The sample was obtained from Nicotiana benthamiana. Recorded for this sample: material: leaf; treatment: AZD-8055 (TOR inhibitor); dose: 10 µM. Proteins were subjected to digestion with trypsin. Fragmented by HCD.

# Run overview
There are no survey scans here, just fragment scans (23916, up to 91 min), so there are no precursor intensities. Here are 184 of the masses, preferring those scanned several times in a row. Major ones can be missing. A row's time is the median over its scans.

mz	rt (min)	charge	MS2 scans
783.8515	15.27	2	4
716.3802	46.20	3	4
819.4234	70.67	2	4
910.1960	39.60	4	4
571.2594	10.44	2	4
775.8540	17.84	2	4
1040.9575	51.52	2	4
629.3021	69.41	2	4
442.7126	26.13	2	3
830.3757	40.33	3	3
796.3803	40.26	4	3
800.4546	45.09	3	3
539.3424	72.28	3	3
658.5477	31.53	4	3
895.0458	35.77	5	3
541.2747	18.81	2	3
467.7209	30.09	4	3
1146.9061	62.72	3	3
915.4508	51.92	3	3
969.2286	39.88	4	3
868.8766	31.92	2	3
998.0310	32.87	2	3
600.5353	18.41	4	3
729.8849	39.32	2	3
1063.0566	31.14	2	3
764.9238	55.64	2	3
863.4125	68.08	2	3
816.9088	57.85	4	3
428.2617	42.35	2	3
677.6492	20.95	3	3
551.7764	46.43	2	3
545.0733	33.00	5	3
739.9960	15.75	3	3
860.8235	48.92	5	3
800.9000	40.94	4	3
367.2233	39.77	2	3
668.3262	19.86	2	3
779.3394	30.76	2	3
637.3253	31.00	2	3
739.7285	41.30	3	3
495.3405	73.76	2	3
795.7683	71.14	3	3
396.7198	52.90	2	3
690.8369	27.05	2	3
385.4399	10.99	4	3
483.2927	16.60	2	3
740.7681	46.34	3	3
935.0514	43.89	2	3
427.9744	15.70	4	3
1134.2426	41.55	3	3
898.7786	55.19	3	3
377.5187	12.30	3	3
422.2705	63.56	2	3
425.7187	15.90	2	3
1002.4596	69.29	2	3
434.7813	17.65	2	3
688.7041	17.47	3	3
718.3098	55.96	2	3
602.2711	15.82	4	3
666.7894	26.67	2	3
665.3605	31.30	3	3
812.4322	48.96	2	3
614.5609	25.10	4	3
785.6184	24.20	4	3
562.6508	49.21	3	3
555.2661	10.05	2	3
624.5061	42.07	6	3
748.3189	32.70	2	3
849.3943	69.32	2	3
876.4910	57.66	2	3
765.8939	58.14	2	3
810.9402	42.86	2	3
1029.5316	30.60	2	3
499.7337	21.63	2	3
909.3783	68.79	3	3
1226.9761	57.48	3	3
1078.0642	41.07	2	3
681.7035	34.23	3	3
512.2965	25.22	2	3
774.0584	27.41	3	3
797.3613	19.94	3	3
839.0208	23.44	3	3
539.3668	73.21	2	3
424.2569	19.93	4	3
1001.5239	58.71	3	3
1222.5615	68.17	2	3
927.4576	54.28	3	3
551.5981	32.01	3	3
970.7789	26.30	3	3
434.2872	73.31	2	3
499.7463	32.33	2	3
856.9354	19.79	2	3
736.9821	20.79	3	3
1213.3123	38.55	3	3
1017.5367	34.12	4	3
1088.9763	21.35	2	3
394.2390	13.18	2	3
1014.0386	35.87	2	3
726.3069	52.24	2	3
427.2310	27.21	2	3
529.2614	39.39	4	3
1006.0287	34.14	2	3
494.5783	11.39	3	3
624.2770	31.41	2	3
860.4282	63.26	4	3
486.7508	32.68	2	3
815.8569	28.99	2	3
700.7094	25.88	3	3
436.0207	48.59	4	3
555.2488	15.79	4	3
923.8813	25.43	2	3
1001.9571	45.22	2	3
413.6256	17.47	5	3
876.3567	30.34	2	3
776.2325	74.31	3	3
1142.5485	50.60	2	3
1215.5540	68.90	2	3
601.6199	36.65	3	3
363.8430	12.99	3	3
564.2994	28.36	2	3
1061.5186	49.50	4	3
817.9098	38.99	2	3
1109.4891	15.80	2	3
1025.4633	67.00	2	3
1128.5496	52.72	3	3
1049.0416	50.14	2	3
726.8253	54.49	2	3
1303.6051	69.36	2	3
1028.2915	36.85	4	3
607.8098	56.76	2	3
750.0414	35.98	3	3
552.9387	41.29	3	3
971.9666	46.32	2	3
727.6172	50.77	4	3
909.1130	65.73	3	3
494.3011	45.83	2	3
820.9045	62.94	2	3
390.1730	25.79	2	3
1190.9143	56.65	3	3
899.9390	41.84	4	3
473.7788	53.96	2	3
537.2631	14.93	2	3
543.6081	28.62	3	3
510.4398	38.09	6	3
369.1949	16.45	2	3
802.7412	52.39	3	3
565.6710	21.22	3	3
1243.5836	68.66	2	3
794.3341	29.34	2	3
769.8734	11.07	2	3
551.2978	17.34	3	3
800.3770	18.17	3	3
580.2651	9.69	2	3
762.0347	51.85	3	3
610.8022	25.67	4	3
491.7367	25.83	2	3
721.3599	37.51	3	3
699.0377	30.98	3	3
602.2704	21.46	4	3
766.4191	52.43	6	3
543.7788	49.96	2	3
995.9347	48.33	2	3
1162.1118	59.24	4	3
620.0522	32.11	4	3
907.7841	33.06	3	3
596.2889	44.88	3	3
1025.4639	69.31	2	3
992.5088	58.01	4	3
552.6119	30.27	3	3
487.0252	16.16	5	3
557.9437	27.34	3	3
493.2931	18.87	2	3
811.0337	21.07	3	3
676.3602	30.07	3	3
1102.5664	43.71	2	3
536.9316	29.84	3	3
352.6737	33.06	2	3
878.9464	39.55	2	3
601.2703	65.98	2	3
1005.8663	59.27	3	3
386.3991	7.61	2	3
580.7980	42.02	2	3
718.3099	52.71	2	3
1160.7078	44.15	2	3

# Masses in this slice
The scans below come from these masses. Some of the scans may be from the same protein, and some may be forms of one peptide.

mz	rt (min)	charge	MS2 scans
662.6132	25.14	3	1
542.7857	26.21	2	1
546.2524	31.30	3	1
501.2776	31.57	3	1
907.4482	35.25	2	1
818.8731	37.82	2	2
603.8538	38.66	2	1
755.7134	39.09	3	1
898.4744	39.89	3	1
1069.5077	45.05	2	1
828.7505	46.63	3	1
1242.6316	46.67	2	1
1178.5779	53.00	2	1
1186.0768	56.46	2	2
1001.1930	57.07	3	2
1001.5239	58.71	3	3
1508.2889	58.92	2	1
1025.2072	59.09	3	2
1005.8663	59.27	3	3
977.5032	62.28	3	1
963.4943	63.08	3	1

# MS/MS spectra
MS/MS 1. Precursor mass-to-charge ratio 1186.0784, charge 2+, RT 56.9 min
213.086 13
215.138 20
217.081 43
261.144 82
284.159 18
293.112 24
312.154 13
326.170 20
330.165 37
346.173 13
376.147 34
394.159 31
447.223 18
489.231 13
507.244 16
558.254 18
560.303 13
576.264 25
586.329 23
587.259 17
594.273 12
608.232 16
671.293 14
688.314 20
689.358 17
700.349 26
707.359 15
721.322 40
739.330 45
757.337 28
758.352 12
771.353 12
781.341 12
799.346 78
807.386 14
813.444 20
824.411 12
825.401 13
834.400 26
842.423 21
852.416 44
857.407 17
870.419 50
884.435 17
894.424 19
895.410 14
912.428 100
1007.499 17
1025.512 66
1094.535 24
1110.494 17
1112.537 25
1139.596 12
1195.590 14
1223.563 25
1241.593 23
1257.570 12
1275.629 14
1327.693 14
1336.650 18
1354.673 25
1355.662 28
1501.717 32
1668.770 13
Call: YETLSYLPDLSEEQLLSEIE
P(correct): 0.90
Close rivals: nothing close
From: a variant or close relative of Ribulose bisphosphate carboxylase small subunit, chloroplastic (rbcS, A0A0S4IJL0, Nicotiana benthamiana)
Peak labels: 261.144 [y(2)], 293.112 [b(2)], 312.154 [internal LSE-H2O], 326.170 [internal LPD], 330.165 [internal LSE], 376.147 [b(3)-H2O], 394.159 [b(3)], 489.231 [b(4)-H2O], 507.244 [b(4)], 576.264 [b(5)-H2O], 594.273 [b(5)], 739.330 [b(6)-H2O], 757.337 [b(6)], 813.444 [y(7)-H2O], 842.423 [a(7)], 852.416 [b(7)-H2O], 870.419 [b(7)], 1195.590 [b(10)], 1501.717 [y(13)], 1668.770 [b(14)]

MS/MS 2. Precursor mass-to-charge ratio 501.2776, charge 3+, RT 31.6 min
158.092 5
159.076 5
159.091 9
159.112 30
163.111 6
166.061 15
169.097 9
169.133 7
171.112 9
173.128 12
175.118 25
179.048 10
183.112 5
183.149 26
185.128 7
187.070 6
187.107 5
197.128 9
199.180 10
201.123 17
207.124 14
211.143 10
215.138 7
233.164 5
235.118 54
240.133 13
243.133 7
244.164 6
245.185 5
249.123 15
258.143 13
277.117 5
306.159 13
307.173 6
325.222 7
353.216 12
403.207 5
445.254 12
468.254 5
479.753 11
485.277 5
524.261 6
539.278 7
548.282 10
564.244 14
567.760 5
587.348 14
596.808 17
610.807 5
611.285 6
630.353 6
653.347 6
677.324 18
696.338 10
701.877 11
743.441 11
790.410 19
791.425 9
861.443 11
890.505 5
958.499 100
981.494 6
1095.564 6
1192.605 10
Call: VPLPHPALLEEMR
P(correct): 0.99
Close rivals: nothing close
From: Protein FLX-like 1 (LOC104226908, A0A1U7WJ63, Nicotiana sylvestris)
Peak labels: 158.092 [y(1)-NH3], 169.133 [a(2)], 175.118 [y(1)], 197.128 [b(2)], 306.159 [y(2)], 403.207 [internal PHPA], 445.254 [internal PLPH], 468.254 [y(12)^3], 479.753 [y(8)^2], 539.278 [y(9)-H2O^2], 548.282 [y(9)^2], 564.244 [y(4)], 596.808 [y(10)^2], 653.347 [y(11)^2], 677.324 [y(5)], 701.877 [y(12)^2], 790.410 [y(6)], 861.443 [y(7)], 958.499 [y(8)], 1095.564 [y(9)], 1192.605 [y(10)]

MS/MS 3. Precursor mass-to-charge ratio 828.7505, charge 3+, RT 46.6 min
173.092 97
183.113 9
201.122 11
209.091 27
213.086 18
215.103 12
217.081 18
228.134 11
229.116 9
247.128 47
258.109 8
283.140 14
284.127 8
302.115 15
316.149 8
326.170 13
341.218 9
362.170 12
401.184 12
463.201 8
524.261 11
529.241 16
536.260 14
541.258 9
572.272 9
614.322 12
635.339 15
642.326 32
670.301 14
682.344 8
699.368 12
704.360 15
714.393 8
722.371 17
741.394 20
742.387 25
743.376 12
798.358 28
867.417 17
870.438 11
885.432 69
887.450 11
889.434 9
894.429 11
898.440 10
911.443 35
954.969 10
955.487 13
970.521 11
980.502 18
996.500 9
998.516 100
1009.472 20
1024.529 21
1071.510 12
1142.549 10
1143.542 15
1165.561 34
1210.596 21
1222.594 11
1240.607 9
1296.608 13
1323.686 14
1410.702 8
Call: KYETLSYLPDLSQEQLLSEVE
P(correct): 0.99
Close rivals: nothing close
From: a variant or close relative of Ribulose bisphosphate carboxylase small subunit, chloroplastic (rbcS, A0A0S4IJL0, Nicotiana benthamiana)
Peak labels: 229.116 [y(2)-H2O], 247.128 [y(2)], 316.149 [internal DLS], 326.170 [internal LPD], 463.201 [y(4)], 541.258 [internal PDLSQ], 635.339 [b(5)], 670.301 [internal PDLSQE], 704.360 [b(6)-H2O], 722.371 [b(6)], 867.417 [b(7)-H2O], 885.432 [b(7)], 889.434 [b(15)-H2O^2], 898.440 [b(15)^2], 954.969 [b(16)^2], 970.521 [a(8)], 980.502 [b(8)-H2O], 998.516 [b(8)], 1143.542 [y(10)-H2O], 1210.596 [b(10)], 1323.686 [b(11)], 1410.702 [b(12)]

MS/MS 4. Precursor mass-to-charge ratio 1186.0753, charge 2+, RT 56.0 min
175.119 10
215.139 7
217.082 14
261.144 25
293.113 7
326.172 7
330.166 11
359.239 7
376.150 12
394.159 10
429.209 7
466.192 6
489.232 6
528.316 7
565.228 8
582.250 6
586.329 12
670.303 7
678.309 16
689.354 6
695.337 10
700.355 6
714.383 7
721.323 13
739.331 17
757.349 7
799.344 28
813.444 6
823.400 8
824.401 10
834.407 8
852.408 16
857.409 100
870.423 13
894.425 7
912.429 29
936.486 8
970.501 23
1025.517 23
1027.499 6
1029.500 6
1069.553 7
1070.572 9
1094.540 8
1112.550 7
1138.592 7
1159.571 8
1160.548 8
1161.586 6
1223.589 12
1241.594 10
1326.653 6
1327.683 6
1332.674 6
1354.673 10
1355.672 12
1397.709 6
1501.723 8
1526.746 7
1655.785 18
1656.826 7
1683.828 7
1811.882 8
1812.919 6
Same precursor as scan 1. Shared peaks include scan 1's b(2), b(3), b(7), y(2) and y(13).
Call: YETLSYLPDLSEEQLLSEIE
P(correct): 0.90
Close rivals: nothing close
From: a variant or close relative of Ribulose bisphosphate carboxylase small subunit, chloroplastic (rbcS, A0A0S4IJL0, Nicotiana benthamiana)
Peak labels: 261.144 [y(2)], 293.113 [b(2)], 376.150 [b(3)-H2O], 394.159 [b(3)], 489.232 [b(4)-H2O], 739.331 [b(6)-H2O], 852.408 [b(7)-H2O], 870.423 [b(7)], 1501.723 [y(13)]

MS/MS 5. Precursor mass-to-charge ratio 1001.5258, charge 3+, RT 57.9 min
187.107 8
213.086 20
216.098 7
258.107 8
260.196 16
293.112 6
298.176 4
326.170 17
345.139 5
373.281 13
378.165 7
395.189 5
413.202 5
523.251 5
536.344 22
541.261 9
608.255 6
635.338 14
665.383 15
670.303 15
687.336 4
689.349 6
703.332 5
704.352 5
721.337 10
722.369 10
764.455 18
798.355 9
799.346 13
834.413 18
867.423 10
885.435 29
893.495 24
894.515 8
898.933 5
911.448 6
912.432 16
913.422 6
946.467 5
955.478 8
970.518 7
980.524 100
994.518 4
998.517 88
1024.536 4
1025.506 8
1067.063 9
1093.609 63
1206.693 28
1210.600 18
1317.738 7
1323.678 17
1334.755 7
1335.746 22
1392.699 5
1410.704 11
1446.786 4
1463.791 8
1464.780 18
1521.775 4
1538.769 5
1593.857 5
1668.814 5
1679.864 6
Against scan 3, the neutral mass is about 518.33 Da heavier. The peaks in common include scan 3's b(5), b(6), b(7), b(8), b(10), b(11) and b(12).
Call: KYETLSYLPDLSQEQ[+0.9840]LLSEVEYLLK
P(correct): 0.80
Close rivals: KYETLSYLPDLSQEQLLSEVEYLLK selected as M+1, 0.15
The extra dalton could be deamidation or an isotope peak.
From: a variant or close relative of Ribulose bisphosphate carboxylase small subunit, chloroplastic (rbcS, A0A0S4IJL0, Nicotiana benthamiana)
Peak labels for the leading candidate: 213.086 [internal PD], 216.098 [internal SQ], 258.107 [internal QE], 260.196 [y(2)], 293.112 [internal YE], 326.170 [internal LPD], 345.139 [internal SQE], 373.281 [y(3)], 413.202 [internal PDLS], 536.344 [y(4)], 541.261 [internal PDLSQ], 635.338 [b(5)], 665.383 [y(5)], 670.303 [internal PDLSQE], 704.352 [b(6)-H2O], 722.369 [b(6)], 764.455 [y(6)], 834.413 [b(14)^2], 867.423 [b(7)-H2O], 885.435 [b(7)], 893.495 [y(7)], 898.933 [b(15)^2], 946.467 [b(16)-H2O^2], 955.478 [b(16)^2], 970.518 [a(8)], 980.524 [y(8)], 994.518 [y(17)-NH3^2], 998.517 [b(8)], 1093.609 [y(9)], 1206.693 [y(10)], 1210.600 [b(10)], 1317.738 [y(11)-H2O], 1323.678 [b(11)], 1335.746 [y(11)], 1392.699 [b(12)-H2O], 1410.704 [b(12)], 1446.786 [y(12)-H2O], 1464.780 [y(12)], 1538.769 [b(13)], 1679.864 [y(14)]

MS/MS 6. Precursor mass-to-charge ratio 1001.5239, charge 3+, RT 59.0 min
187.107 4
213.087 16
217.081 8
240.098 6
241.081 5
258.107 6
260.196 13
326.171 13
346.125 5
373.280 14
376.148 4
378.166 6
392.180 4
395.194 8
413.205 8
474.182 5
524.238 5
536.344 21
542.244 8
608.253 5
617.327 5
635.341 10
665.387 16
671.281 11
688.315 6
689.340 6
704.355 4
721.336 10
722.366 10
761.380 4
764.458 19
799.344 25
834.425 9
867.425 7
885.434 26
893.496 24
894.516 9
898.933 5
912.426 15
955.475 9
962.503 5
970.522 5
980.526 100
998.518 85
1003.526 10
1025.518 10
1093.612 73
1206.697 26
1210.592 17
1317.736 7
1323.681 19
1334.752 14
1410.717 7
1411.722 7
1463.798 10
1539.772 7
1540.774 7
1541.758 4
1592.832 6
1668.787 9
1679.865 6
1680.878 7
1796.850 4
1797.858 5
Compared with scan 3, the neutral mass is about 518.32 Da heavier. Shared peaks include that scan's b(5), b(6), b(7), b(8), b(10), b(11) and b(12).
Call: KYETLSYLPDLSQ[+0.9840]EQLLSEVEYLLK
P(correct): 0.99
Close rivals: nothing close
From: a variant or close relative of Ribulose bisphosphate carboxylase small subunit, chloroplastic (rbcS, A0A0S4IJL0, Nicotiana benthamiana)
Peak labels: 213.087 [internal PD], 217.081 [internal SQ[+0.9840]], 240.098 [internal EQ-H2O], 258.107 [internal EQ], 260.196 [y(2)], 326.171 [internal LPD], 346.125 [internal SQ[+0.9840]E], 373.280 [y(3)], 392.180 [internal VEY], 413.205 [internal PDLS], 474.182 [internal SQ[+0.9840]EQ], 536.344 [y(4)], 542.244 [internal PDLSQ[+0.9840]], 617.327 [b(5)-H2O], 635.341 [b(5)], 665.387 [y(5)], 704.355 [b(6)-H2O], 722.366 [b(6)], 761.380 [b(13)-H2O^2], 764.458 [y(6)], 867.425 [b(7)-H2O], 885.434 [b(7)], 893.496 [y(7)], 898.933 [b(15)^2], 955.475 [b(16)^2], 970.522 [a(8)], 980.526 [y(8)], 998.518 [b(8)], 1093.612 [y(9)], 1206.697 [y(10)], 1210.592 [b(10)], 1317.736 [y(11)-NH3], 1323.681 [b(11)], 1334.752 [y(11)], 1410.717 [b(12)], 1411.722 [b(12) iso1], 1463.798 [y(12)], 1539.772 [b(13)], 1540.774 [b(13) iso1], 1592.832 [y(13)], 1668.787 [b(14)], 1679.865 [y(14)], 1680.878 [y(14) iso1], 1796.850 [b(15)], 1797.858 [b(15) iso1]

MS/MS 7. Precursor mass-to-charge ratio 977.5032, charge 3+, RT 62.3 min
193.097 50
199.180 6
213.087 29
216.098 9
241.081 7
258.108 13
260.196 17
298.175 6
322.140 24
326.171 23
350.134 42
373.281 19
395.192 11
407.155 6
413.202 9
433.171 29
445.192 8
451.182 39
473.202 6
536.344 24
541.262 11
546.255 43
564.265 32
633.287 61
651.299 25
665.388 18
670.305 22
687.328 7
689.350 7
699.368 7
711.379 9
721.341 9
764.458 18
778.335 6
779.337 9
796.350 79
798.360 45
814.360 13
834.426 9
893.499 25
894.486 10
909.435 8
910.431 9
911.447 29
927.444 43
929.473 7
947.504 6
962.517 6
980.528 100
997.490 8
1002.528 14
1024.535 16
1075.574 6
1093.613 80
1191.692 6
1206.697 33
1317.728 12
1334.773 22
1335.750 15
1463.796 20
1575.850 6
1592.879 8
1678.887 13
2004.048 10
Against scan 6, the neutral mass is about 72.06 Da lighter. Recurring here: that scan's y(4), y(5), y(6), y(7), y(8), y(9), y(10) and y(12).
Call: [+57.0215]-YETLSYLPDLSQEQLLSEVEYLLK
P(correct): 0.75
Close rivals: nothing close
From: a variant or close relative of Ribulose bisphosphate carboxylase small subunit, chloroplastic (rbcS, A0A0S4IJL0, Nicotiana benthamiana), if the peptide is right
Peak labels: 193.097 [a(1)], 213.087 [internal PD], 216.098 [internal SQ], 258.108 [internal QE], 260.196 [y(2)], 322.140 [a(2)], 326.171 [internal LPD], 350.134 [b(2)], 373.281 [y(3)], 413.202 [internal PDLS], 433.171 [b(3)-H2O], 445.192 [internal SEVE], 451.182 [b(3)], 473.202 [internal SQEQ], 536.344 [y(4)], 541.262 [internal PDLSQ], 546.255 [b(4)-H2O], 564.265 [b(4)], 633.287 [b(5)-H2O], 651.299 [b(5)], 665.388 [y(5)], 670.305 [internal PDLSQE], 764.458 [y(6)], 796.350 [b(6)-H2O], 814.360 [b(6)], 893.499 [y(7)], 909.435 [b(7)-H2O], 927.444 [b(7)], 962.517 [y(8)-H2O], 980.528 [y(8)], 1002.528 [y(17)^2], 1093.613 [y(9)], 1206.697 [y(10)], 1317.728 [y(11)-NH3], 1463.796 [y(12)], 1678.887 [y(14)], 2004.048 [y(17)]

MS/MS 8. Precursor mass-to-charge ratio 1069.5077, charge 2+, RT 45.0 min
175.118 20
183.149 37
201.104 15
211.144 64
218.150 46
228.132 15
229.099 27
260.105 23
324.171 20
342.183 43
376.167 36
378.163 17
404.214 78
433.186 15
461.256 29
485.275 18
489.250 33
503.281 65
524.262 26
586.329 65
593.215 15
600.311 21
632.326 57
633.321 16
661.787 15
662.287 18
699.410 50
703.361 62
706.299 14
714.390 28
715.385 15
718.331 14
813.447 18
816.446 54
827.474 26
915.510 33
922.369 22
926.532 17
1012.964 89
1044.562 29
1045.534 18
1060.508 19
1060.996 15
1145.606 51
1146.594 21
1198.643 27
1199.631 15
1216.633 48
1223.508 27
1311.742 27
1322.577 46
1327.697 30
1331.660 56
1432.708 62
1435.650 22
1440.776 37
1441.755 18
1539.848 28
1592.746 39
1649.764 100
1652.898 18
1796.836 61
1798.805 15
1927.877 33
Call: LPMFGC[+57.0215]TDATQ[+0.9840]VLAEVGEAK
P(correct): 0.99
Close rivals: nothing close
From: a variant or close relative of Ribulose bisphosphate carboxylase small subunit, chloroplastic (rbcS, A0A0S4IJL0, Nicotiana benthamiana)
Peak labels: 183.149 [a(2)], 201.104 [internal PM-CO], 211.144 [b(2)], 218.150 [y(2)], 229.099 [internal PM], 324.171 [b(3)-H2O], 342.183 [b(3)], 376.167 [internal PMF], 404.214 [y(4)], 433.186 [internal PMFG], 461.256 [a(4)], 485.275 [y(5)-H2O], 489.250 [b(4)], 503.281 [y(5)], 593.215 [internal PMFGC[+57.0215]], 600.311 [y(12)-NH3^2], 632.326 [y(6)], 703.361 [y(7)], 706.299 [b(6)], 816.446 [y(8)], 915.510 [y(9)], 922.369 [b(8)], 1012.964 [y(19)^2], 1044.562 [y(10)], 1060.508 [parent-H2O^2], 1060.996 [parent-NH3^2], 1145.606 [y(11)], 1198.643 [y(12)-H2O], 1199.631 [y(12)-NH3], 1216.633 [y(12)], 1223.508 [b(11)], 1322.577 [b(12)], 1331.660 [y(13)], 1432.708 [y(14)], 1435.650 [b(13)], 1592.746 [y(15)], 1649.764 [y(16)], 1796.836 [y(17)], 1927.877 [y(18)]

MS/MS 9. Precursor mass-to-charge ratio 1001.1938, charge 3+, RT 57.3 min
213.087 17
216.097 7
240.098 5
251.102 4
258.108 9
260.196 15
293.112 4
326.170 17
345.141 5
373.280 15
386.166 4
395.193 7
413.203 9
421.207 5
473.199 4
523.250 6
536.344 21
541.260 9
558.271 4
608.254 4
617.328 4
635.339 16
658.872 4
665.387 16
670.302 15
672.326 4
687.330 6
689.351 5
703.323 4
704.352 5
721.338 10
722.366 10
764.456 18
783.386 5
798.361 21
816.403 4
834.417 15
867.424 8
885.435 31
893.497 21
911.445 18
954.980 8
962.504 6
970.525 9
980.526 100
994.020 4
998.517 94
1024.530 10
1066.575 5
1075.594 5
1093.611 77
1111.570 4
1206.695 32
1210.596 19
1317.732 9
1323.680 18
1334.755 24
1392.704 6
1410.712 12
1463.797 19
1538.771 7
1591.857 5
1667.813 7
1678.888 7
Compared with scan 6, the neutral mass is about 0.99 Da lighter. The peaks in common include scan 6's y(5), y(6), y(7), y(8), y(9), y(10), y(11) and y(12). Moved by the same mass, divided by the ion's charge: scan 6's b(13) to 1538.771, b(14) to 1667.813, b(16)^2 to 954.980, y(13) to 1591.857, y(14) to 1678.888.
Call: KYETLSYLPDLSQEQLLSEVEYLLK
P(correct): 0.99
Close rivals: nothing close
From: a variant or close relative of Ribulose bisphosphate carboxylase small subunit, chloroplastic (rbcS, A0A0S4IJL0, Nicotiana benthamiana)
Peak labels: 213.087 [internal PD], 216.097 [internal SQ], 240.098 [internal QE-H2O], 251.102 [internal SY], 258.108 [internal QE], 260.196 [y(2)], 293.112 [internal YE], 326.170 [internal LPD], 345.141 [internal SQE], 373.280 [y(3)], 386.166 [internal QEQ], 413.203 [internal PDLS], 421.207 [b(3)], 473.199 [internal SQEQ], 536.344 [y(4)], 541.260 [internal PDLSQ], 617.328 [b(5)-H2O], 635.339 [b(5)], 658.872 [y(11)-H2O^2], 665.387 [y(5)], 670.302 [internal PDLSQE], 722.366 [b(6)], 764.456 [y(6)], 834.417 [b(14)^2], 867.424 [b(7)-H2O], 885.435 [b(7)], 893.497 [y(7)], 954.980 [b(16)^2], 970.525 [a(8)], 980.526 [y(8)], 994.020 [y(17)-NH3^2], 998.517 [b(8)], 1075.594 [y(9)-H2O], 1093.611 [y(9)], 1206.695 [y(10)], 1210.596 [b(10)], 1317.732 [y(11)-NH3], 1323.680 [b(11)], 1334.755 [y(11)], 1392.704 [b(12)-H2O], 1410.712 [b(12)], 1463.797 [y(12)], 1538.771 [b(13)], 1591.857 [y(13)], 1667.813 [b(14)], 1678.888 [y(14)]

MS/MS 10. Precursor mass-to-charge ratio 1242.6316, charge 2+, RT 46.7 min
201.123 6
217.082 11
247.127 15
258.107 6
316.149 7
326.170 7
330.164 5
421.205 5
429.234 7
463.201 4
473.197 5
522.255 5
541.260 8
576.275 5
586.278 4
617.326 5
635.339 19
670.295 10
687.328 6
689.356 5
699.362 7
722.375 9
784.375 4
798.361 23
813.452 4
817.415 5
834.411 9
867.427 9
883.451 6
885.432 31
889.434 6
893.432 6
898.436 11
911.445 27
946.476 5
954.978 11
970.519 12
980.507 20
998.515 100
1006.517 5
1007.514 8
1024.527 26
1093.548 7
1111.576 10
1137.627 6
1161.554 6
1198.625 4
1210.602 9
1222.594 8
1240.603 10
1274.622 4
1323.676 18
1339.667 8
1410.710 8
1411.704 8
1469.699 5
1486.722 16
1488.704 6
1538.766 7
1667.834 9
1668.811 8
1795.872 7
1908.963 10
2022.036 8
Same neutral mass as scan 3, in a different charge state and at about the same time. Shared peaks include that scan's b(8), b(10), b(11), b(12), b(15)^2, b(16)^2, y(2) and y(4).
Call: KYETLSYLPDLSQEQLLSEVE
P(correct): 0.90
Close rivals: nothing close
From: a variant or close relative of Ribulose bisphosphate carboxylase small subunit, chloroplastic (rbcS, A0A0S4IJL0, Nicotiana benthamiana)
Peak labels: 201.123 [internal LS], 217.082 [internal SE], 247.127 [y(2)], 258.107 [internal QE], 316.149 [internal DLS], 326.170 [internal LPD], 330.164 [internal LSE], 421.205 [b(3)], 429.234 [internal LSEV], 463.201 [y(4)], 473.197 [internal SQEQ], 522.255 [b(4)], 541.260 [internal PDLSQ], 617.326 [b(5)-H2O], 635.339 [b(5)], 722.375 [b(6)], 817.415 [y(7)], 834.411 [b(14)^2], 867.427 [b(7)-H2O], 885.432 [b(7)], 889.434 [b(15)-H2O^2], 898.436 [b(15)^2], 946.476 [y(8)], 954.978 [b(16)^2], 970.519 [a(8)], 980.507 [b(8)-H2O], 998.515 [b(8)], 1161.554 [y(10)], 1210.602 [b(10)], 1323.676 [b(11)], 1410.710 [b(12)], 1411.704 [b(12) iso1], 1469.699 [y(13)-NH3], 1486.722 [y(13)], 1538.766 [b(13)], 1667.834 [b(14)], 1795.872 [b(15)], 1908.963 [b(16)], 2022.036 [b(17)]

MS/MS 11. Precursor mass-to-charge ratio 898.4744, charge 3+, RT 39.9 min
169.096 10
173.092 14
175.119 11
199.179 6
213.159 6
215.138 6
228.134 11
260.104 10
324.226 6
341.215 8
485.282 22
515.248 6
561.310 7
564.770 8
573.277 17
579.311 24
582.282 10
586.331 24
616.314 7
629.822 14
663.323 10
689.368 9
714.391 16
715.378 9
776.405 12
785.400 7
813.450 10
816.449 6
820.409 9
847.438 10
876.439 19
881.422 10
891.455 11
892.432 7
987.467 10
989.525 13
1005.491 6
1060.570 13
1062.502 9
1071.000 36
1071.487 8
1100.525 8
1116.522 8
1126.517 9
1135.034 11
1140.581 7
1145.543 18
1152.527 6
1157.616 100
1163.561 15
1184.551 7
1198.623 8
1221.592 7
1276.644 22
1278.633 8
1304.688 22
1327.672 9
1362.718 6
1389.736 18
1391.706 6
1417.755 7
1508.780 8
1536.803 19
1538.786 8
Call: RLYQMQANGTLLFPAINVNDSVTK
P(correct): 0.99
Close rivals: nothing close
From: Adenosylhomocysteinase (SAHH, P68172, Nicotiana sylvestris)
Peak labels: 169.096 [internal PA], 215.138 [internal TL], 228.134 [internal IN], 260.104 [internal QM], 561.310 [b(4)], 573.277 [b(10)-H2O^2], 579.311 [y(11)^2], 582.282 [b(10)^2], 629.822 [b(11)-H2O^2], 663.323 [y(6)], 816.449 [y(15)^2], 820.409 [b(6)], 876.439 [y(8)], 891.455 [b(7)], 987.467 [b(8)-H2O], 989.525 [y(9)], 1005.491 [b(8)], 1060.570 [y(10)], 1062.502 [b(9)], 1140.581 [y(11)-NH3], 1145.543 [b(10)-H2O], 1157.616 [y(11)], 1163.561 [b(10)], 1276.644 [b(11)], 1304.688 [y(12)], 1389.736 [b(12)], 1417.755 [y(13)], 1536.803 [b(13)]

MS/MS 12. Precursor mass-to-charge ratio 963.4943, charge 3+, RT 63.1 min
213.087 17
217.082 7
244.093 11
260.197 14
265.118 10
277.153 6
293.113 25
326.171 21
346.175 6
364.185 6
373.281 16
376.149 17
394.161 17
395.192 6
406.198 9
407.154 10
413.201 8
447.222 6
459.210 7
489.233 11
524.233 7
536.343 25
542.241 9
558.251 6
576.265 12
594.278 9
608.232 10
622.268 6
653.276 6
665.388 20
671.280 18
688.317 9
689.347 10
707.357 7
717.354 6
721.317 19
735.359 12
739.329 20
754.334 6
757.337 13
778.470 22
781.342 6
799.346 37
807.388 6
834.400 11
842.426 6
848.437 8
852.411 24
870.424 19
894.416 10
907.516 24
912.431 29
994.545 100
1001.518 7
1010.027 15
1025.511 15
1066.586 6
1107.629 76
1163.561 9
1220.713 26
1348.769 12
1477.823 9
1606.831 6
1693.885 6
Against scan 1, this peptide measures about 517.32 Da heavier. Recurring here: scan 1's b(2), b(3), b(5), b(6) and b(7). Shifted by that mass: scan 1's y(2) to 778.470 (y(6) here).
Call: YETLSYLPDLSEEQLLSEIEYLLK
P(correct): 0.99
Close rivals: nothing close
From: a variant or close relative of Ribulose bisphosphate carboxylase small subunit, chloroplastic (rbcS, A0A0S4IJL0, Nicotiana benthamiana)
Peak labels: 213.087 [internal PD], 217.082 [internal SE], 260.197 [y(2)], 265.118 [a(2)], 277.153 [internal YL], 293.113 [b(2)], 326.171 [internal LPD], 346.175 [internal LSY-H2O], 364.185 [internal LSY], 373.281 [y(3)], 376.149 [b(3)-H2O], 394.161 [b(3)], 406.198 [internal IEY], 413.201 [internal PDLS], 459.210 [internal LSEE], 489.233 [b(4)-H2O], 536.343 [y(4)], 542.241 [internal PDLSE], 576.265 [b(5)-H2O], 594.278 [b(5)], 665.388 [y(5)], 739.329 [b(6)-H2O], 757.337 [b(6)], 778.470 [y(6)], 842.426 [a(7)], 852.411 [b(7)-H2O], 870.424 [b(7)], 907.516 [y(7)], 994.545 [y(8)], 1001.518 [y(17)-NH3^2], 1010.027 [y(17)^2], 1107.629 [y(9)], 1220.713 [y(10)], 1348.769 [y(11)], 1477.823 [y(12)], 1693.885 [y(14)]

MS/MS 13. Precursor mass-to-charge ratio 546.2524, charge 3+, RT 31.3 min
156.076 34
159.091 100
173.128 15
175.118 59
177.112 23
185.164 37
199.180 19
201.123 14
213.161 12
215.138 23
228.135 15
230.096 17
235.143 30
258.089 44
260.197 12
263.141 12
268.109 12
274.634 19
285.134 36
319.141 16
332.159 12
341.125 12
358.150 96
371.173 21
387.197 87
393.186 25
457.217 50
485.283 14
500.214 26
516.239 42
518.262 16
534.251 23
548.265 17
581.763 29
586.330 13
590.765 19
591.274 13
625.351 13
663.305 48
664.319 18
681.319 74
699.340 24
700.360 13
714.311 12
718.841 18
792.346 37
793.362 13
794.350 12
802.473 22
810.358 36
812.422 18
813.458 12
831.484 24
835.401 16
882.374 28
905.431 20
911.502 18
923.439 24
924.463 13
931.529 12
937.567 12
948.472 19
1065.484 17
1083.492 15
Call: NGWVPC[+57.0215]LEFETER
P(correct): 0.99
Close rivals: nothing close
From: a variant or close relative of Ribulose bisphosphate carboxylase small subunit, chloroplastic (rbcS, A0A0S4IJL0, Nicotiana benthamiana)
Peak labels: 159.091 [immonium W], 175.118 [y(1)], 230.096 [internal PC[+57.0215]-CO], 258.089 [internal PC[+57.0215]], 332.159 [y(5)-H2O^2], 341.125 [b(3)-NH3], 358.150 [b(3)], 371.173 [internal PC[+57.0215]L], 387.197 [y(3)-H2O], 457.217 [b(4)], 500.214 [internal PC[+57.0215]LE], 516.239 [y(4)-H2O], 534.251 [y(4)], 581.763 [y(9)-H2O^2], 590.765 [y(9)^2], 663.305 [y(5)-H2O], 681.319 [y(5)], 714.311 [b(6)], 792.346 [y(6)-H2O], 810.358 [y(6)], 905.431 [y(7)-H2O], 923.439 [y(7)]

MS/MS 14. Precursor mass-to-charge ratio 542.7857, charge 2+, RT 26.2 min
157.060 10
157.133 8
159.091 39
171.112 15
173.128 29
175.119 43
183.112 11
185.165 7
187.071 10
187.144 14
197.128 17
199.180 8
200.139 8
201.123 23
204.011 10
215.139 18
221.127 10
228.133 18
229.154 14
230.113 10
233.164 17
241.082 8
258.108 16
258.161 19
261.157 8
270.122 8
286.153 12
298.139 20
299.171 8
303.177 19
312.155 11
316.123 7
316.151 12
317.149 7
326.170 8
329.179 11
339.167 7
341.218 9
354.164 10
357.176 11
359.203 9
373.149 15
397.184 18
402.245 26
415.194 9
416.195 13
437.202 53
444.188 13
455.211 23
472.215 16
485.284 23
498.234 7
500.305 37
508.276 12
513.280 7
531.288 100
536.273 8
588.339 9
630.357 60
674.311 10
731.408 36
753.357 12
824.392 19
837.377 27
Call: [-17.0265]-QELTVEVQR
P(correct): 0.99
Close rivals: nothing close
From: Protein FLX-like 1 (LOC104226908, A0A1U7WJ63, Nicotiana sylvestris)
Peak labels: 175.119 [y(1)], 241.082 [b(2)], 286.153 [y(2)-NH3], 303.177 [y(2)], 326.170 [a(3)], 339.167 [internal EVQ-H2O], 354.164 [b(3)], 357.176 [internal EVQ], 402.245 [y(3)], 437.202 [b(4)-H2O], 455.211 [b(4)], 513.280 [y(4)-H2O], 531.288 [y(4)], 536.273 [b(5)-H2O], 630.357 [y(5)], 731.408 [y(6)]

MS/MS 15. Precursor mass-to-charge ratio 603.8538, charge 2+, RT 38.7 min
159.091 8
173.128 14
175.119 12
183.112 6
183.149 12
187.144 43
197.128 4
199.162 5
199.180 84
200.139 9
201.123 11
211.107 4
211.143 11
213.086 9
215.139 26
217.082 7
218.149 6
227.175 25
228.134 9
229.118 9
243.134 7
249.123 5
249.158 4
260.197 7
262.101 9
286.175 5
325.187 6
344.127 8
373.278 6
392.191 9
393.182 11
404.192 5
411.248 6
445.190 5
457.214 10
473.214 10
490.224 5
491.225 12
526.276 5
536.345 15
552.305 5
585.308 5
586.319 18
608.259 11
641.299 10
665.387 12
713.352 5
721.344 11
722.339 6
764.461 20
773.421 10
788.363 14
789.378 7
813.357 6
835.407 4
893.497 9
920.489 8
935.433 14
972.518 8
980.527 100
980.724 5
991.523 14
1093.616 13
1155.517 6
Against scan 9, this peptide measures about 1794.87 Da lighter. Recurring here: scan 9's y(2), y(3), y(4), y(5), y(6), y(7), y(8) and y(9).
Call: LLSEVEYLLK
P(correct): 0.99
Close rivals: nothing close
From: a variant or close relative of Ribulose bisphosphate carboxylase small subunit, chloroplastic (rbcS, A0A0S4IJL0, Nicotiana benthamiana)
Peak labels: 199.180 [a(2)], 227.175 [b(2)], 260.197 [y(2)], 373.278 [y(3)], 445.190 [internal SEVE], 536.345 [y(4)], 665.387 [y(5)], 764.461 [y(6)], 893.497 [y(7)], 980.527 [y(8)], 1093.616 [y(9)]

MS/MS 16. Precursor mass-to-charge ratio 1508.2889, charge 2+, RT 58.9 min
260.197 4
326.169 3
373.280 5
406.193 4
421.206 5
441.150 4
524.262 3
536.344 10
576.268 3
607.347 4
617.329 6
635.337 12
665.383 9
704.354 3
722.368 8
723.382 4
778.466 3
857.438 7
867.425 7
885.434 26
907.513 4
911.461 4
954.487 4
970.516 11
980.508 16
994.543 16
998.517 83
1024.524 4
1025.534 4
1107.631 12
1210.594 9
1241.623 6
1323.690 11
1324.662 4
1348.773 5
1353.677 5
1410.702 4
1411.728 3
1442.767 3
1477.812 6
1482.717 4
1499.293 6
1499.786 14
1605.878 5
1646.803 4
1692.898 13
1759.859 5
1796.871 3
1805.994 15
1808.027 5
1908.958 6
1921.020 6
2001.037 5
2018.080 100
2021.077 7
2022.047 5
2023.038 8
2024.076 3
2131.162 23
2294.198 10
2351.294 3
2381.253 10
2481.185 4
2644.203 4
Against scan 9, this peptide measures about 14.00 Da heavier. The peaks in common include scan 9's b(8), b(10), b(11), b(12), y(2), y(3), y(4) and y(5). Moved by the same mass: that scan's y(7) to 907.513, y(8) to 994.543, y(9) to 1107.631, y(11) to 1348.773, y(12) to 1477.812.
Call: KYETLSYLPDLSQEQLLSE[+14.0157]VEYLLK
P(correct): 0.50
Close rivals: KYETLSYLPDLSQEQLLSEVE[+14.0157]YLLK, 0.25
The peaks do not settle the modification site.
From: a variant or close relative of Ribulose bisphosphate carboxylase small subunit, chloroplastic (rbcS, A0A0S4IJL0, Nicotiana benthamiana), if the peptide is right
Peak labels for the leading candidate: 260.197 [y(2)], 326.169 [internal LPD], 373.280 [y(3)], 421.206 [b(3)], 536.344 [y(4)], 607.347 [a(5)], 617.329 [b(5)-H2O], 635.337 [b(5)], 665.383 [y(5)], 704.354 [b(6)-H2O], 722.368 [b(6)], 857.438 [a(7)], 867.425 [b(7)-H2O], 885.434 [b(7)], 907.513 [y(7)], 980.508 [b(8)-H2O], 994.543 [y(8)], 998.517 [b(8)], 1107.631 [y(9)], 1210.594 [b(10)], 1323.690 [b(11)], 1348.773 [y(11)], 1410.702 [b(12)], 1477.812 [y(12)], 1499.293 [parent-H2O^2], 1499.786 [parent-NH3^2], 1605.878 [y(13)], 1692.898 [y(14)], 1805.994 [y(15)], 1908.958 [b(16)], 1921.020 [y(16)], 2001.037 [y(17)-NH3], 2018.080 [y(17)], 2022.047 [b(17)], 2023.038 [b(17) iso1], 2131.162 [y(18)], 2294.198 [y(19)], 2381.253 [y(20)]

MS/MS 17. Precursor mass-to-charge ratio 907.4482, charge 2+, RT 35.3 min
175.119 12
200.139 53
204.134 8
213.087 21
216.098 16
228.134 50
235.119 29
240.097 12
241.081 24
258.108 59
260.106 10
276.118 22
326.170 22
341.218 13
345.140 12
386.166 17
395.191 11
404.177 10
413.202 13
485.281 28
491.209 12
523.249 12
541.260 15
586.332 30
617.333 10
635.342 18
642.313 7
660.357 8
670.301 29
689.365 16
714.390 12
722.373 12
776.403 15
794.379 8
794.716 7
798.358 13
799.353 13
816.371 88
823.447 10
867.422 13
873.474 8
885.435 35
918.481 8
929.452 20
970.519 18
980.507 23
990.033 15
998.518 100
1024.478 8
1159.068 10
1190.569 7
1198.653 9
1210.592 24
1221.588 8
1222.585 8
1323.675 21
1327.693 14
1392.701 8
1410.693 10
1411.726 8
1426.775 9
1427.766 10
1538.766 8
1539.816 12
Compared with scan 3, the neutral mass is about 670.35 Da lighter. Shared peaks include scan 3's b(5), b(6), b(7), b(8), b(10), b(11) and b(12).
Call: KYETLSYLPDLSQEQ
P(correct): 0.99
Close rivals: nothing close
From: a variant or close relative of Ribulose bisphosphate carboxylase small subunit, chloroplastic (rbcS, A0A0S4IJL0, Nicotiana benthamiana)
Peak labels: 213.087 [internal PD], 216.098 [internal SQ], 258.108 [y(2)-H2O], 276.118 [y(2)], 326.170 [internal LPD], 345.140 [internal SQE], 386.166 [y(3)-H2O], 404.177 [y(3)], 413.202 [internal PDLS], 491.209 [y(4)], 541.260 [internal PDLSQ], 617.333 [b(5)-H2O], 635.342 [b(5)], 670.301 [internal PDLSQE], 722.373 [b(6)], 798.358 [y(7)-H2O], 799.353 [y(7)-NH3], 816.371 [y(7)], 867.422 [b(7)-H2O], 885.435 [b(7)], 929.452 [y(8)], 970.519 [a(8)], 980.507 [b(8)-H2O], 998.518 [b(8)], 1210.592 [b(10)], 1323.675 [b(11)], 1392.701 [b(12)-H2O], 1410.693 [b(12)], 1538.766 [b(13)]

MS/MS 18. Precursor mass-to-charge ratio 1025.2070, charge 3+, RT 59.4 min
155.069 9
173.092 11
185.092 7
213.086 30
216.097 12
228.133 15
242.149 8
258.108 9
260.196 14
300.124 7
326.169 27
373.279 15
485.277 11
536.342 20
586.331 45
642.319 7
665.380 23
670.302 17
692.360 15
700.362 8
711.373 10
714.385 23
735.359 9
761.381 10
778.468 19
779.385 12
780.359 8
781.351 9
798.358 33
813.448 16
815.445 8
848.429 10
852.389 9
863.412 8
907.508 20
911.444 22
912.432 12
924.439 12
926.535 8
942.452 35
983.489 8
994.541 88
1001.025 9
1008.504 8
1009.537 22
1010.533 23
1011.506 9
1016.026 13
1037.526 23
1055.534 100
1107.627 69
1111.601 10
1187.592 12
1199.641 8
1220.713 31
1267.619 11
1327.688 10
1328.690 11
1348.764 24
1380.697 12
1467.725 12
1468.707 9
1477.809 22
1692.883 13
Call: [+57.0215]-KYETLSYLPDLSEEQLLSEIEYLLK
P(correct): 0.25
Close rivals: K[+57.0215]YETLSYLPDLSEEQLLSEIEYLLK, 0.10
The peaks do not settle the modification site.
From: a variant or close relative of Ribulose bisphosphate carboxylase small subunit, chloroplastic (rbcS, A0A0S4IJL0, Nicotiana benthamiana), if the peptide is right
Peak labels for the leading candidate: 185.092 [internal PD-CO], 213.086 [internal PD], 242.149 [internal QL], 258.108 [internal EQ], 260.196 [y(2)], 326.169 [internal LPD], 373.279 [y(3)], 536.342 [y(4)], 665.380 [y(5)], 692.360 [b(5)], 761.381 [b(6)-H2O], 778.468 [y(6)], 779.385 [b(6)], 863.412 [b(14)^2], 907.508 [y(7)], 924.439 [b(7)-H2O], 942.452 [b(7)], 994.541 [y(8)], 1001.025 [y(17)-H2O^2], 1037.526 [b(8)-H2O], 1055.534 [b(8)], 1107.627 [y(9)], 1220.713 [y(10)], 1267.619 [b(10)], 1348.764 [y(11)], 1380.697 [b(11)], 1467.725 [b(12)], 1477.809 [y(12)]

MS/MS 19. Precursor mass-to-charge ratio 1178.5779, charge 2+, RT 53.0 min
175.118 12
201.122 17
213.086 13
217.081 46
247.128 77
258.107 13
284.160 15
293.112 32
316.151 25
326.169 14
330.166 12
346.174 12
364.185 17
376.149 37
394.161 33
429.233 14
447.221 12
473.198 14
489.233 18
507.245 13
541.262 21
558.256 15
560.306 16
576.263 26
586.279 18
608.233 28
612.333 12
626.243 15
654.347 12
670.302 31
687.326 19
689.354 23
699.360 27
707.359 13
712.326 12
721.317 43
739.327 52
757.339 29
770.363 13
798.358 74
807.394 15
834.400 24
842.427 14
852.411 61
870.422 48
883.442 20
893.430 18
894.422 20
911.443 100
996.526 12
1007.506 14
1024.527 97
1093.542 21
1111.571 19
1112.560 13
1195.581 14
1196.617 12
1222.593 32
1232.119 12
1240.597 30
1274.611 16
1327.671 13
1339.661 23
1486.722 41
Compared with scan 3, the neutral mass is about 128.09 Da lighter. Recurring here: scan 3's y(2). Shifted by that mass: that scan's b(5) to 507.245 (b(4) here), b(7) to 757.339 (b(6) here), b(8) to 870.422 (b(7) here), b(11) to 1195.581 (b(10) here).
Call: YETLSYLPDLSQEQLLSEVE
P(correct): 0.90
Close rivals: nothing close
From: a variant or close relative of Ribulose bisphosphate carboxylase small subunit, chloroplastic (rbcS, A0A0S4IJL0, Nicotiana benthamiana)
Peak labels: 247.128 [y(2)], 293.112 [b(2)], 316.151 [internal DLS], 326.169 [internal LPD], 330.166 [internal LSE], 346.174 [internal LSY-H2O], 364.185 [internal LSY], 376.149 [b(3)-H2O], 394.161 [b(3)], 429.233 [internal LSEV], 473.198 [internal SQEQ], 489.233 [b(4)-H2O], 507.245 [b(4)], 541.262 [internal PDLSQ], 576.263 [b(5)-H2O], 670.302 [internal PDLSQE], 739.327 [b(6)-H2O], 757.339 [b(6)], 842.427 [a(7)], 852.411 [b(7)-H2O], 870.422 [b(7)], 1195.581 [b(10)], 1486.722 [y(13)]

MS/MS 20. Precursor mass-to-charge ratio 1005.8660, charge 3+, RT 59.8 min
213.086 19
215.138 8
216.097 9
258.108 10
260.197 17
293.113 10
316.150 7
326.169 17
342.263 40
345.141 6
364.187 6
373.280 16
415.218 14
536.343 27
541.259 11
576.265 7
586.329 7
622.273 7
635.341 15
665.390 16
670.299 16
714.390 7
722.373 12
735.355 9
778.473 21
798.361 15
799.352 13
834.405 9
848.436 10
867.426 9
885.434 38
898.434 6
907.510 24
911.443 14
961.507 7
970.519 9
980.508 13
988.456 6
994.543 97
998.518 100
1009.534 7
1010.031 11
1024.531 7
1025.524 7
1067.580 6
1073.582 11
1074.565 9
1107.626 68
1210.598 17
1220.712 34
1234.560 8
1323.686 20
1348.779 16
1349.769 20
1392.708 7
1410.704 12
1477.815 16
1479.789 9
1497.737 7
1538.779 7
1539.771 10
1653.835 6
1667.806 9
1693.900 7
Call: KYETLSYLPDLSQEQLLSE[+14.0157]VEYLLK
P(correct): 0.30
Close rivals: KYETLSYLPDLSQEQLLSEVE[+14.0157]YLLK, 0.30
The peaks do not settle the modification site.
From: a variant or close relative of Ribulose bisphosphate carboxylase small subunit, chloroplastic (rbcS, A0A0S4IJL0, Nicotiana benthamiana), if the peptide is right
Peak labels for the leading candidate: 213.086 [internal PD], 215.138 [internal TL], 216.097 [internal SQ], 258.108 [internal QE], 260.197 [y(2)], 293.113 [internal YE], 316.150 [internal DLS], 326.169 [internal LPD], 345.141 [internal SQE], 364.187 [internal LSY], 373.280 [y(3)], 536.343 [y(4)], 541.259 [internal PDLSQ], 635.341 [b(5)], 665.390 [y(5)], 670.299 [internal PDLSQE], 722.373 [b(6)], 834.405 [b(14)^2], 867.426 [b(7)-H2O], 885.434 [b(7)], 898.434 [b(15)^2], 907.510 [y(7)], 970.519 [a(8)], 980.508 [b(8)-H2O], 994.543 [y(8)], 998.518 [b(8)], 1009.534 [y(17)^2], 1010.031 [y(17)^2 iso1], 1107.626 [y(9)], 1210.598 [b(10)], 1220.712 [y(10)], 1323.686 [b(11)], 1348.779 [y(11)], 1392.708 [b(12)-H2O], 1410.704 [b(12)], 1477.815 [y(12)], 1538.779 [b(13)], 1539.771 [b(13) iso1], 1667.806 [b(14)]

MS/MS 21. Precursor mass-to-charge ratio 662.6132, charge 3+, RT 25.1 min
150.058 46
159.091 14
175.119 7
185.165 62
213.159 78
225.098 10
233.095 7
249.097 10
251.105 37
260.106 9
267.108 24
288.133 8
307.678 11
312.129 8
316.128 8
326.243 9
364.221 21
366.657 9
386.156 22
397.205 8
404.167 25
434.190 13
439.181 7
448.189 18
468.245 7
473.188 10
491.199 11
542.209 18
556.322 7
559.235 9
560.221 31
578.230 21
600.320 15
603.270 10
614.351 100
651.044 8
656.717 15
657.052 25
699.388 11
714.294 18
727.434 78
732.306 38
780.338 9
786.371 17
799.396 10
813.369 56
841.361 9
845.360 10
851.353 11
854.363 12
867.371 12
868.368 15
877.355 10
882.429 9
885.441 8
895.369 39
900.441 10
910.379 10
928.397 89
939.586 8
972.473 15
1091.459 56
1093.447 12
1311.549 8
Call: EHHSSPGYYDGRYWTM
P(correct): 0.99
Close rivals: nothing close
From: a variant or close relative of Ribulose bisphosphate carboxylase small subunit, chloroplastic (rbcS, A0A0S4IJL0, Nicotiana benthamiana)
Peak labels: 150.058 [y(1)], 159.091 [immonium W], 225.098 [internal HS], 233.095 [y(2)-H2O], 249.097 [b(2)-H2O], 251.105 [y(2)], 267.108 [b(2)], 288.133 [internal WT], 312.129 [internal HSS], 366.657 [b(7)^2], 386.156 [b(3)-H2O], 404.167 [b(3)], 439.181 [b(8)-H2O^2], 448.189 [b(8)^2], 473.188 [b(4)-H2O], 491.199 [b(4)], 560.221 [b(5)-H2O], 578.230 [b(5)], 714.294 [b(7)-H2O], 732.306 [b(7)], 813.369 [y(6)], 851.353 [y(14)-H2O^2], 867.371 [a(8)], 868.368 [b(14)^2], 877.355 [b(8)-H2O], 895.369 [b(8)], 910.379 [y(7)-H2O], 928.397 [y(7)], 1091.459 [y(8)], 1311.549 [y(10)]

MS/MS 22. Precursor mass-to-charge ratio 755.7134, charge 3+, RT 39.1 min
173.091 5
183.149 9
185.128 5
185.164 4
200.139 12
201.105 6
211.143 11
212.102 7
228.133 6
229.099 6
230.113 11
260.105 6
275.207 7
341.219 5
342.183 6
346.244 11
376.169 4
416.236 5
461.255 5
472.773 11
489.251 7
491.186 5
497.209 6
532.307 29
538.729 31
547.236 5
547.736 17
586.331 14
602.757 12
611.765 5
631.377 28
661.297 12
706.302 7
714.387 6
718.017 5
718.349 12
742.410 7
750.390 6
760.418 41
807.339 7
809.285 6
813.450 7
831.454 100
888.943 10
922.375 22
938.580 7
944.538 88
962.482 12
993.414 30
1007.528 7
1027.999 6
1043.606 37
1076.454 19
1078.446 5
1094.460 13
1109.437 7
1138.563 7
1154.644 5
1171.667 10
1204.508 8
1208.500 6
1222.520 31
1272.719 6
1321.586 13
Compared with scan 8, the neutral mass is about 127.12 Da heavier. Recurring here: that scan's b(2), b(3), b(4), b(6) and b(8). Moved by the same mass: scan 8's y(10) to 1171.667 (y(11) here), y(11) to 1272.719 (y(12) here).
Call: LPMFGC[+57.0215]TDATQVLAEVGEAKK
P(correct): 0.80
Close rivals: PLMFGC[+57.0215]TDATQVLAEVGEAKK, 0.20
Two adjacent residues could be the other way round.
From: a variant or close relative of Ribulose bisphosphate carboxylase small subunit, chloroplastic (rbcS, A0A0S4IJL0, Nicotiana benthamiana), if the peptide is right
Peak labels for the leading candidate: 173.091 [internal AT], 183.149 [a(2)], 185.128 [internal LA], 200.139 [internal AK], 201.105 [internal PM-CO], 211.143 [b(2)], 212.102 [internal TQ-H2O], 228.133 [internal QV], 229.099 [internal PM], 230.113 [internal TQ], 275.207 [y(2)], 341.219 [internal QVL], 342.183 [b(3)], 346.244 [y(3)], 376.169 [internal PMF], 461.255 [a(4)], 472.773 [y(9)^2], 489.251 [b(4)], 532.307 [y(5)], 586.331 [y(11)^2], 631.377 [y(6)], 706.302 [b(6)], 718.017 [y(20)^3], 718.349 [y(20)^3 iso1], 742.410 [y(7)-H2O], 760.418 [y(7)], 813.450 [y(8)-H2O], 831.454 [y(8)], 888.943 [y(17)^2], 922.375 [b(8)], 944.538 [y(9)], 962.482 [y(18)^2], 993.414 [b(9)], 1027.999 [y(19)^2], 1043.606 [y(10)], 1076.454 [b(10)-H2O], 1094.460 [b(10)], 1154.644 [y(11)-NH3], 1171.667 [y(11)], 1204.508 [b(11)-H2O], 1222.520 [b(11)], 1272.719 [y(12)], 1321.586 [b(12)]

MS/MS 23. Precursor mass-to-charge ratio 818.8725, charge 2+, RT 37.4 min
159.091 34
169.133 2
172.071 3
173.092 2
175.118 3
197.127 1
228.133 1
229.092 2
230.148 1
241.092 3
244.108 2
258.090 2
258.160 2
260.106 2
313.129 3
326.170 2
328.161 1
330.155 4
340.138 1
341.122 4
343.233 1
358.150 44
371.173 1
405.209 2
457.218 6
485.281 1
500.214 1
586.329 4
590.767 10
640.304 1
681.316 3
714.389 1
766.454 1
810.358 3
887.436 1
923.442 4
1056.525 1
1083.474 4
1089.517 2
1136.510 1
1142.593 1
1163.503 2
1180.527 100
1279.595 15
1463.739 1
Same neutral mass as scan 13, at another charge, but 6 min later. Shared peaks include that scan's b(3), b(4), y(1), y(5), y(6), y(7) and y(9)^2.
Call: NGWVPC[+57.0215]LEFETER
P(correct): 0.99
Close rivals: nothing close
From: a variant or close relative of Ribulose bisphosphate carboxylase small subunit, chloroplastic (rbcS, A0A0S4IJL0, Nicotiana benthamiana)
Peak labels: 159.091 [immonium W], 169.133 [internal VP-CO], 172.071 [b(2)], 175.118 [y(1)], 197.127 [internal VP], 244.108 [internal GW], 258.090 [internal PC[+57.0215]], 330.155 [a(3)], 340.138 [b(3)-H2O], 341.122 [b(3)-NH3], 358.150 [b(3)], 371.173 [internal PC[+57.0215]L], 405.209 [y(3)], 457.218 [b(4)], 500.214 [internal PC[+57.0215]LE], 590.767 [y(9)^2], 640.304 [y(10)^2], 681.316 [y(5)], 810.358 [y(6)], 923.442 [y(7)], 1083.474 [y(8)], 1163.503 [y(9)-NH3], 1180.527 [y(9)], 1279.595 [y(10)]

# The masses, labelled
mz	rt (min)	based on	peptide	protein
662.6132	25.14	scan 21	EHHSSPGYYDGRYWTM	a variant or close relative of rbcS
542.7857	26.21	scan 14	[-17.0265]-QELTVEVQR	Protein FLX-like 1 (A0A1U7WJ63)
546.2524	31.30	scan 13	NGWVPC[+57.0215]LEFETER	a variant or close relative of rbcS
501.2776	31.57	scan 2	VPLPHPALLEEMR	Protein FLX-like 1 (A0A1U7WJ63)
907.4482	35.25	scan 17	KYETLSYLPDLSQEQ	a variant or close relative of rbcS
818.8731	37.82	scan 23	NGWVPC[+57.0215]LEFETER	a variant or close relative of rbcS
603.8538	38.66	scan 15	LLSEVEYLLK	a variant or close relative of rbcS
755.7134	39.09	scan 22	LPMFGC[+57.0215]TDATQVLAEVGEAKK (uncertain)	a variant or close relative of rbcS, if the peptide is right
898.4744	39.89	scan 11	RLYQMQANGTLLFPAINVNDSVTK	SAHH
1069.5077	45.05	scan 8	LPMFGC[+57.0215]TDATQ[+0.9840]VLAEVGEAK	a variant or close relative of rbcS
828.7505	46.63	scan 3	KYETLSYLPDLSQEQLLSEVE	a variant or close relative of rbcS
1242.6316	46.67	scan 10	KYETLSYLPDLSQEQLLSEVE	a variant or close relative of rbcS
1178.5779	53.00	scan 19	YETLSYLPDLSQEQLLSEVE	a variant or close relative of rbcS
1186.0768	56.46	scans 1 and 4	YETLSYLPDLSEEQLLSEIE	a variant or close relative of rbcS
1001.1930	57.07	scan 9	KYETLSYLPDLSQEQLLSEVEYLLK	a variant or close relative of rbcS
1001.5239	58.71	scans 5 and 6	KYETLSYLPDLSQ[+0.9840]EQLLSEVEYLLK	a variant or close relative of rbcS
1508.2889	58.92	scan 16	KYETLSYLPDLSQEQLLSE[+14.0157]VEYLLK (uncertain)	a variant or close relative of rbcS, if the peptide is right
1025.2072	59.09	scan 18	[+57.0215]-KYETLSYLPDLSEEQLLSEIEYLLK (only a guess)	a variant or close relative of rbcS, if the peptide is right
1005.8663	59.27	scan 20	KYETLSYLPDLSQEQLLSE[+14.0157]VEYLLK (only a guess)	a variant or close relative of rbcS, if the peptide is right
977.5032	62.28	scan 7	[+57.0215]-YETLSYLPDLSQEQLLSEVEYLLK (uncertain)	a variant or close relative of rbcS, if the peptide is right
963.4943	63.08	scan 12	YETLSYLPDLSEEQLLSEIEYLLK	a variant or close relative of rbcS

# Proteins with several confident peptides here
- Scans 1, 3, 4, 5, 6, 8, 9, 10, 12, 13, 15, 17, 19, 21 and 23: 10 peptides of Ribulose bisphosphate carboxylase small subunit, chloroplastic (rbcS, A0A0S4IJL0, Nicotiana benthamiana) or of its close relatives. Scans 7, 16, 18, 20 and 22 may belong here too.
- Scans 2 and 14: 2 peptides of Protein FLX-like 1 (LOC104226908, A0A1U7WJ63, Nicotiana sylvestris). These scans cover residues 34-46 and 160-168 of its 319 residues.